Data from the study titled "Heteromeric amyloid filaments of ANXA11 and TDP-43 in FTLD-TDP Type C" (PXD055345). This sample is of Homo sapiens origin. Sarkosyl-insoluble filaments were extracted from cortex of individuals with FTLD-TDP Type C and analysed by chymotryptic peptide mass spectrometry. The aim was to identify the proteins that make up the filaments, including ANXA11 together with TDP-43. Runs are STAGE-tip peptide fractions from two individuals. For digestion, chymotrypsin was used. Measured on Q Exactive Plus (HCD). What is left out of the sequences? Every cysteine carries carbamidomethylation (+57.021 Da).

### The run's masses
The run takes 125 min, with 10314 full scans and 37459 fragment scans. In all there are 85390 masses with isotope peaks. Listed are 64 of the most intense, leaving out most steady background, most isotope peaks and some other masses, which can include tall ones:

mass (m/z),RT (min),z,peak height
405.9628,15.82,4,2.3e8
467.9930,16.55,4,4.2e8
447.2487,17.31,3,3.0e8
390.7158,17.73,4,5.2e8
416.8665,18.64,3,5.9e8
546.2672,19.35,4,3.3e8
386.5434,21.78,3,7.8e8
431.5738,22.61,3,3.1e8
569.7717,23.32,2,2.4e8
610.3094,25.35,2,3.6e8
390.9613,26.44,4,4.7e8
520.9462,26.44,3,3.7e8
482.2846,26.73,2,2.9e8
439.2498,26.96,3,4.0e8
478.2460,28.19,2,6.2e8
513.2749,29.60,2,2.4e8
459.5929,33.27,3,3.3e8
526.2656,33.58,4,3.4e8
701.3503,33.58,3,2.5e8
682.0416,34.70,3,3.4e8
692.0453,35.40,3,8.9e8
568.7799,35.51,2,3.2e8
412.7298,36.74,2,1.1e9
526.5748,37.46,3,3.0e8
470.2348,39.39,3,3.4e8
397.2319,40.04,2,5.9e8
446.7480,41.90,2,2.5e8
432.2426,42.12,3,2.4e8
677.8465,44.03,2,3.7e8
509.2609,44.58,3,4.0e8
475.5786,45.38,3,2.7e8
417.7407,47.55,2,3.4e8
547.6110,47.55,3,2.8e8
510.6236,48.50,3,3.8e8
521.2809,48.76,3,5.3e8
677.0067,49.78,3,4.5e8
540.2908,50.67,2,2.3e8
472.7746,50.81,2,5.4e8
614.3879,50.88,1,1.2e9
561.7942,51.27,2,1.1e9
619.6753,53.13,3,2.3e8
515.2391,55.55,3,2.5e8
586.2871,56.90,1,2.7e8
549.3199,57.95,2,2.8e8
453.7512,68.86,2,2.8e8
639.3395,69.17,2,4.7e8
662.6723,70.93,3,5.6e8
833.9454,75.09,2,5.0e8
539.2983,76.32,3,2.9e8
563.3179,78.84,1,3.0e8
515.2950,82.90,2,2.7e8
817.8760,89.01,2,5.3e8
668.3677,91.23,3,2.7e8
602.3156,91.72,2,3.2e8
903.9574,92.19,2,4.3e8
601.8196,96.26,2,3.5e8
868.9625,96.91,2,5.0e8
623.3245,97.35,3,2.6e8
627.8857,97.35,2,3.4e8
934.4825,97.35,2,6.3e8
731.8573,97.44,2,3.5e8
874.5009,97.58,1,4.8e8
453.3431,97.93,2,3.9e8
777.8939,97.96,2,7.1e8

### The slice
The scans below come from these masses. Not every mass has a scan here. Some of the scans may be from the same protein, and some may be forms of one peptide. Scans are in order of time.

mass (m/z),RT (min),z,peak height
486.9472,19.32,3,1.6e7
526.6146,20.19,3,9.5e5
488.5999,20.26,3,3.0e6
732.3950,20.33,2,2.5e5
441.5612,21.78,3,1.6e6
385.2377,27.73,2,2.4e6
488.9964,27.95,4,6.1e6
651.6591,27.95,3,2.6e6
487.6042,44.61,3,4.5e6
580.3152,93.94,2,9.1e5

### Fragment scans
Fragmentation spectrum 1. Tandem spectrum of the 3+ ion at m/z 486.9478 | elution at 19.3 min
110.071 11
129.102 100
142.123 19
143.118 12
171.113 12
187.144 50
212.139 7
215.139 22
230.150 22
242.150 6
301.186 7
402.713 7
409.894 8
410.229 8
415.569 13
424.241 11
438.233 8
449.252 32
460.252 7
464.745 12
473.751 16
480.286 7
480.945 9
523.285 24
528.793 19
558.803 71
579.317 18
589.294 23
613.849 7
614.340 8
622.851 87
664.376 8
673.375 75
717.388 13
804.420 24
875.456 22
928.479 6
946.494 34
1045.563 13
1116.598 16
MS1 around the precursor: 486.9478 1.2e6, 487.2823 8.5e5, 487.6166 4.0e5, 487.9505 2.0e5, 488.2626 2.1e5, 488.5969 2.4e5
Top candidate: ITKAVAASKERN(+0.98)GL - 0.98
Protein: Histone H1.5 (H1-5, P16401)
Assigned peaks:
110.071 11 ?
129.102 100 ?
142.123 19 ?
143.118 12 ?
171.113 12 y2-H2O
187.144 50 a2
212.139 7 int TK-H2O
215.139 22 b2
230.150 22 int TK
242.150 6 int AVA
301.186 7 int TKA
402.713 7 y7++
409.894 8 ?
410.229 8 ?
415.569 13 y12+++
424.241 11 ?
438.233 8 y8++
449.252 32 y13+++
460.252 7 y4
464.745 12 y9-H2O++
473.751 16 y9++
480.286 7 ?
480.945 9 precursor-H2O+++
523.285 24 y10++
528.793 19 ?
558.803 71 y11++
579.317 18 ?
589.294 23 y5
613.849 7 y12-H2O++
614.340 8 y12-NH3++
622.851 87 y12++
664.376 8 ?
673.375 75 y13++
717.388 13 y6
804.420 24 y7
875.456 22 y8
928.479 6 y9-H2O
946.494 34 y9
1045.563 13 y10
1116.598 16 y11

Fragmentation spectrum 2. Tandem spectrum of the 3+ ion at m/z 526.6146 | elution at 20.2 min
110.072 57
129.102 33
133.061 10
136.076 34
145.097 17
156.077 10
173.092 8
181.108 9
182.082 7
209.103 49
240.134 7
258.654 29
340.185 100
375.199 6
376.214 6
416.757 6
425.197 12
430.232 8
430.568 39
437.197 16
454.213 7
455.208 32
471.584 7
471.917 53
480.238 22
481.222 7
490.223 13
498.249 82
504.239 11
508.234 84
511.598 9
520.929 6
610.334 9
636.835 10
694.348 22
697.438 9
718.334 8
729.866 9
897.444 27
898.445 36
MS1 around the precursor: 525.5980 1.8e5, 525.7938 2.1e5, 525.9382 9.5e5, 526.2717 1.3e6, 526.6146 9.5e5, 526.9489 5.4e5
Top candidate: KKALAAGGYDVEKNN - 0.90
Protein: Histone H1.5 (H1-5, P16401)
Assigned peaks:
110.072 57 ?
129.102 33 b2++
133.061 10 y1
136.076 34 imm(Y)
145.097 17 ?
156.077 10 ?
173.092 8 ?
181.108 9 ?
182.082 7 ?
209.103 49 ?
240.134 7 ?
258.654 29 ?
340.185 100 ?
375.199 6 y3
376.214 6 ?
416.757 6 ?
425.197 12 ?
430.232 8 ?
430.568 39 ?
437.197 16 ?
454.213 7 ?
455.208 32 ?
471.584 7 ?
471.917 53 ?
480.238 22 ?
481.222 7 ?
490.223 13 ?
498.249 82 ?
504.239 11 y4
508.234 84 ?
511.598 9 ?
520.929 6 ?
610.334 9 ?
636.835 10 ?
694.348 22 ?
697.438 9 b8
718.334 8 y6
729.866 9 ?
897.444 27 ?
898.445 36 ?

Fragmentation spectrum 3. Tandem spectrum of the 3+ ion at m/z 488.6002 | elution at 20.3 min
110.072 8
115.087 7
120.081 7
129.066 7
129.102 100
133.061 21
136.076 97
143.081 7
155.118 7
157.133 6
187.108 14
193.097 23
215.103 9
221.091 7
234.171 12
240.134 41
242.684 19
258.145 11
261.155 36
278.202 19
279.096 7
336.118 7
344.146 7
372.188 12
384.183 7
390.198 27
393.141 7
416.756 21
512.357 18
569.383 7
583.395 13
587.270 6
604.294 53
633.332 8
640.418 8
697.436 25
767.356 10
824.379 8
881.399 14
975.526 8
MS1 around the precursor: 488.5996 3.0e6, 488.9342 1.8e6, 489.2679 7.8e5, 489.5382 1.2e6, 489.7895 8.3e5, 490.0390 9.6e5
Against scan 2, this peptide measures about 114.04 Da lighter. Recurring here: that scan's b2++, b8 and y1. Moved by the same mass: scan 2's y3 to 261.155 (y2 here), y4 to 390.198 (y3 here), y6 to 604.294 (y5 here).
Top candidate: KKALAAGGYDVEKN - 0.99
Protein: Histone H1.5 (H1-5, P16401)
Assigned peaks:
110.072 8 ?
115.087 7 int AA-CO
120.081 7 ?
129.066 7 int AG
129.102 100 b2++
133.061 21 y1
136.076 97 imm(Y)
143.081 7 int AA
155.118 7 ?
157.133 6 ?
187.108 14 int DV-CO
193.097 23 int GY-CO
215.103 9 int DV
221.091 7 int GY
234.171 12 ?
240.134 41 int EK-H2O
242.684 19 ?
258.145 11 int EK
261.155 36 y2
278.202 19 ?
279.096 7 int YD
336.118 7 int GYD
344.146 7 int DVE
372.188 12 y3-H2O
384.183 7 y6++
390.198 27 y3
393.141 7 int GGYD
416.756 21 ?
512.357 18 b5
569.383 7 ?
583.395 13 b6
587.270 6 y5-NH3
604.294 53 y5
633.332 8 ?
640.418 8 b7
697.436 25 b8
767.356 10 y6
824.379 8 y7
881.399 14 y8
975.526 8 b10

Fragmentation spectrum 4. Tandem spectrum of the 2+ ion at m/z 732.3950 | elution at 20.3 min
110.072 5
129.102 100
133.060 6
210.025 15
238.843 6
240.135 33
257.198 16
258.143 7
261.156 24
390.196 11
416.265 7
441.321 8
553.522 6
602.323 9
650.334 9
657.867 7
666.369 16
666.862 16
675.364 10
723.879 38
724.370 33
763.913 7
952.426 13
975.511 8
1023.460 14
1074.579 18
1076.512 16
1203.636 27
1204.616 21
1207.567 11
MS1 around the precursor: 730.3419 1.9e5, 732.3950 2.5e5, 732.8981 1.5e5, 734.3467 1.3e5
The same neutral mass as scan 3, in a different charge state and at about the same time. The peaks in common include scan 3's b10, y1, y2 and y3.
Top candidate: KKALAAGGYDVEKN - 0.99
Protein: Histone H1.5 (H1-5, P16401)
Assigned peaks:
110.072 5 ?
129.102 100 ?
133.060 6 y1
210.025 15 ?
238.843 6 ?
240.135 33 int EK-H2O
257.198 16 b2
258.143 7 int EK
261.156 24 y2
390.196 11 y3
416.265 7 ?
441.321 8 b4
553.522 6 ?
602.323 9 b12++
650.334 9 ?
657.867 7 b13-NH3++
666.369 16 b13++
666.862 16 ?
675.364 10 ?
723.879 38 precursor-NH3++
724.370 33 ?
763.913 7 ?
952.426 13 y9
975.511 8 b10
1023.460 14 y10
1074.579 18 b11
1076.512 16 ?
1203.636 27 b12
1204.616 21 ?
1207.567 11 ?

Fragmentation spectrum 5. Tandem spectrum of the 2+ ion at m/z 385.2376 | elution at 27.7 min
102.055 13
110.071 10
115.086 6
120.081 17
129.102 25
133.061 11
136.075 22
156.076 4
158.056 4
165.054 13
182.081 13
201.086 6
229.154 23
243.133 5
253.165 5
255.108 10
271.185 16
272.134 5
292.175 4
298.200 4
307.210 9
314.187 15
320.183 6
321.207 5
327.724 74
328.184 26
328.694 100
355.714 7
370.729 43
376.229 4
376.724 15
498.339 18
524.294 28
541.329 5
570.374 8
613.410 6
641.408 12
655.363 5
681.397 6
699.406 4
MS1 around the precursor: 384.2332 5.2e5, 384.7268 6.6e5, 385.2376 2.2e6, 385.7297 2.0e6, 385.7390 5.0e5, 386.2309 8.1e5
Top candidate: QARGKPL - 0.35
Assigned peaks:
102.055 13 ?
110.071 10 ?
115.086 6 ?
120.081 17 ?
129.102 25 ?
133.061 11 ?
136.075 22 ?
156.076 4 ?
158.056 4 ?
165.054 13 ?
182.081 13 ?
201.086 6 ?
229.154 23 y2
243.133 5 ?
253.165 5 ?
255.108 10 ?
271.185 16 ?
272.134 5 ?
292.175 4 ?
298.200 4 ?
307.210 9 ?
314.187 15 ?
320.183 6 ?
321.207 5 y6++
327.724 74 ?
328.184 26 ?
328.694 100 ?
355.714 7 ?
370.729 43 ?
376.229 4 precursor-H2O++
376.724 15 precursor-NH3++
498.339 18 ?
524.294 28 b5-NH3
541.329 5 b5
570.374 8 y5
613.410 6 ?
641.408 12 y6
655.363 5 ?
681.397 6 ?
699.406 4 ?

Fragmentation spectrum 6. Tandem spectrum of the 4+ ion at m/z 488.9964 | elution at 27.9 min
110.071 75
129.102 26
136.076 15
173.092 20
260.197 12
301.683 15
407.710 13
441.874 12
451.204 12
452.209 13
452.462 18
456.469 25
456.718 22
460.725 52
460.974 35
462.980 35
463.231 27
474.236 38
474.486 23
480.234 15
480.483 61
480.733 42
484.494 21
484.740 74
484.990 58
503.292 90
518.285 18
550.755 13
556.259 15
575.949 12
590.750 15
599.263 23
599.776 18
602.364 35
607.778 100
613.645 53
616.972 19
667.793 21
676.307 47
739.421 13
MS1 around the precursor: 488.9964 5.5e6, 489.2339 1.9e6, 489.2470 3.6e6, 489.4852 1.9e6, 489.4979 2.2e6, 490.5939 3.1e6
Top candidate: NGNDERSRAVDHVQRSL - 0.90
Protein: Tetraspanin-7 (TSPAN7, P41732)
Assigned peaks:
110.071 75 imm(H)
129.102 26 ?
136.076 15 ?
173.092 20 ?
260.197 12 ?
301.683 15 y5++
407.710 13 ?
441.874 12 ?
451.204 12 b12+++
452.209 13 ?
452.462 18 ?
456.469 25 ?
456.718 22 ?
460.725 52 ?
460.974 35 ?
462.980 35 ?
463.231 27 ?
474.236 38 ?
474.486 23 ?
480.234 15 ?
480.483 61 ?
480.733 42 ?
484.494 21 precursor-H2O++++
484.740 74 precursor-NH3++++
484.990 58 precursor-NH3++++ isotope
503.292 90 y4
518.285 18 y13+++
550.755 13 ?
556.259 15 ?
575.949 12 ?
590.750 15 ?
599.263 23 b11-NH3++
599.776 18 ?
602.364 35 y5
607.778 100 b11++
613.645 53 y16+++
616.972 19 ?
667.793 21 b12-NH3++
676.307 47 b12++
739.421 13 y6

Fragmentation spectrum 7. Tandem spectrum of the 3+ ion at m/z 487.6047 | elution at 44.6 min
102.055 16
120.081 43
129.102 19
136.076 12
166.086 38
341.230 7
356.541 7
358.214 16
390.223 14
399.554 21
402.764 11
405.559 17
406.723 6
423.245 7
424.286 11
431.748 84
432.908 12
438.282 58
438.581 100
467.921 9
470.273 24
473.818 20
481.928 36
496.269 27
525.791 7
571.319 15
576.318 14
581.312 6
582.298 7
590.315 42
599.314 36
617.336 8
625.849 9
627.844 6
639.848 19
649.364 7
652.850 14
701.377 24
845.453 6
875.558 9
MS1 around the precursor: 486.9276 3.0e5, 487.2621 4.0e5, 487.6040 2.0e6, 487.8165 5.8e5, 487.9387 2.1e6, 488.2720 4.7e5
Top candidate: RALEEGRVREVF - 0.99
Protein: Branched-chain-amino-acid aminotransferase, mitochondrial (BCAT2, O15382)
Assigned peaks:
102.055 16 imm(E)
120.081 43 imm(F)
129.102 19 ?
136.076 12 ?
166.086 38 y1
341.230 7 b3
356.541 7 ?
358.214 16 ?
390.223 14 ?
399.554 21 ?
402.764 11 ?
405.559 17 ?
406.723 6 b7++
423.245 7 ?
424.286 11 ?
431.748 84 y7++
432.908 12 ?
438.282 58 ?
438.581 100 ?
467.921 9 ?
470.273 24 b4
473.818 20 ?
481.928 36 precursor-NH3+++
496.269 27 y8++
525.791 7 b9-NH3++
571.319 15 a5
576.318 14 ?
581.312 6 ?
582.298 7 ?
590.315 42 b10-NH3++
599.314 36 b5
617.336 8 y10++
625.849 9 ?
627.844 6 ?
639.848 19 b11-NH3++
649.364 7 y5
652.850 14 y11++
701.377 24 ?
845.453 6 ?
875.558 9 ?

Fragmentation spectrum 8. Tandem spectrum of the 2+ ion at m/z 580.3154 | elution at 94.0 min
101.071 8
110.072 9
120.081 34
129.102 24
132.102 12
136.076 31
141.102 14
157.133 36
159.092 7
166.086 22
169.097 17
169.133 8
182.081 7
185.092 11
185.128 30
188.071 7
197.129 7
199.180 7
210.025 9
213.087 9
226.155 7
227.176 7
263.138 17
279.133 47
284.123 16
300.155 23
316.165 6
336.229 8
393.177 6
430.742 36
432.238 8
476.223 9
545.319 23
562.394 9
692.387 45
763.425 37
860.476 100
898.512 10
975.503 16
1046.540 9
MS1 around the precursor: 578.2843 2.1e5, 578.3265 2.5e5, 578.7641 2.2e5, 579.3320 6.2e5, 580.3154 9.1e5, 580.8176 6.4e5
Top candidate: LADPAFIRAW - 0.99
Protein: Branched-chain-amino-acid aminotransferase, mitochondrial (BCAT2, O15382)
Assigned peaks:
101.071 8 ?
110.072 9 ?
120.081 34 imm(F)
129.102 24 ?
132.102 12 ?
136.076 31 ?
141.102 14 int PA-CO
157.133 36 a2
159.092 7 imm(W)
166.086 22 ?
169.097 17 int PA
169.133 8 ?
182.081 7 ?
185.092 11 int DP-CO
185.128 30 b2
188.071 7 ?
197.129 7 ?
199.180 7 ?
210.025 9 ?
213.087 9 int DP
226.155 7 ?
227.176 7 ?
263.138 17 ?
279.133 47 ?
284.123 16 int ADP
300.155 23 b3
316.165 6 int PAF
336.229 8 ?
393.177 6 ?
430.742 36 y7++
432.238 8 y3
476.223 9 ?
545.319 23 y4
562.394 9 ?
692.387 45 y5
763.425 37 y6
860.476 100 y7
898.512 10 ?
975.503 16 y8
1046.540 9 y9

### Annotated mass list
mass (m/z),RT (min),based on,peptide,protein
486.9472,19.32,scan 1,ITKAVAASKERN(+0.98)GL,H1-5
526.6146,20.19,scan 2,KKALAAGGYDVEKNN,H1-5
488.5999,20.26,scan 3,KKALAAGGYDVEKN,H1-5
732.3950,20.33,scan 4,KKALAAGGYDVEKN,H1-5
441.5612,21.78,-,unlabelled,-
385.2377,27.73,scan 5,QARGKPL (only a guess),-
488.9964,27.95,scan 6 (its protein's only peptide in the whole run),NGNDERSRAVDHVQRSL,TSPAN7 (rests on one peptide)
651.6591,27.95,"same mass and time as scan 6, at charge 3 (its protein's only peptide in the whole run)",NGNDERSRAVDHVQRSL,TSPAN7 (rests on one peptide)
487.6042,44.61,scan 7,RALEEGRVREVF,BCAT2
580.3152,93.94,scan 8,LADPAFIRAW,BCAT2

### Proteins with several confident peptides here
- Scans 1, 2, 3 and 4: 3 peptides of Histone H1.5 (H1-5, P16401). These scans cover residues 47-60 and 66-80 of its 226 residues.
- Scans 7 and 8: 2 peptides of Branched-chain-amino-acid aminotransferase, mitochondrial (BCAT2, O15382). These scans cover residues 212-221 and 325-336 of its 392 residues.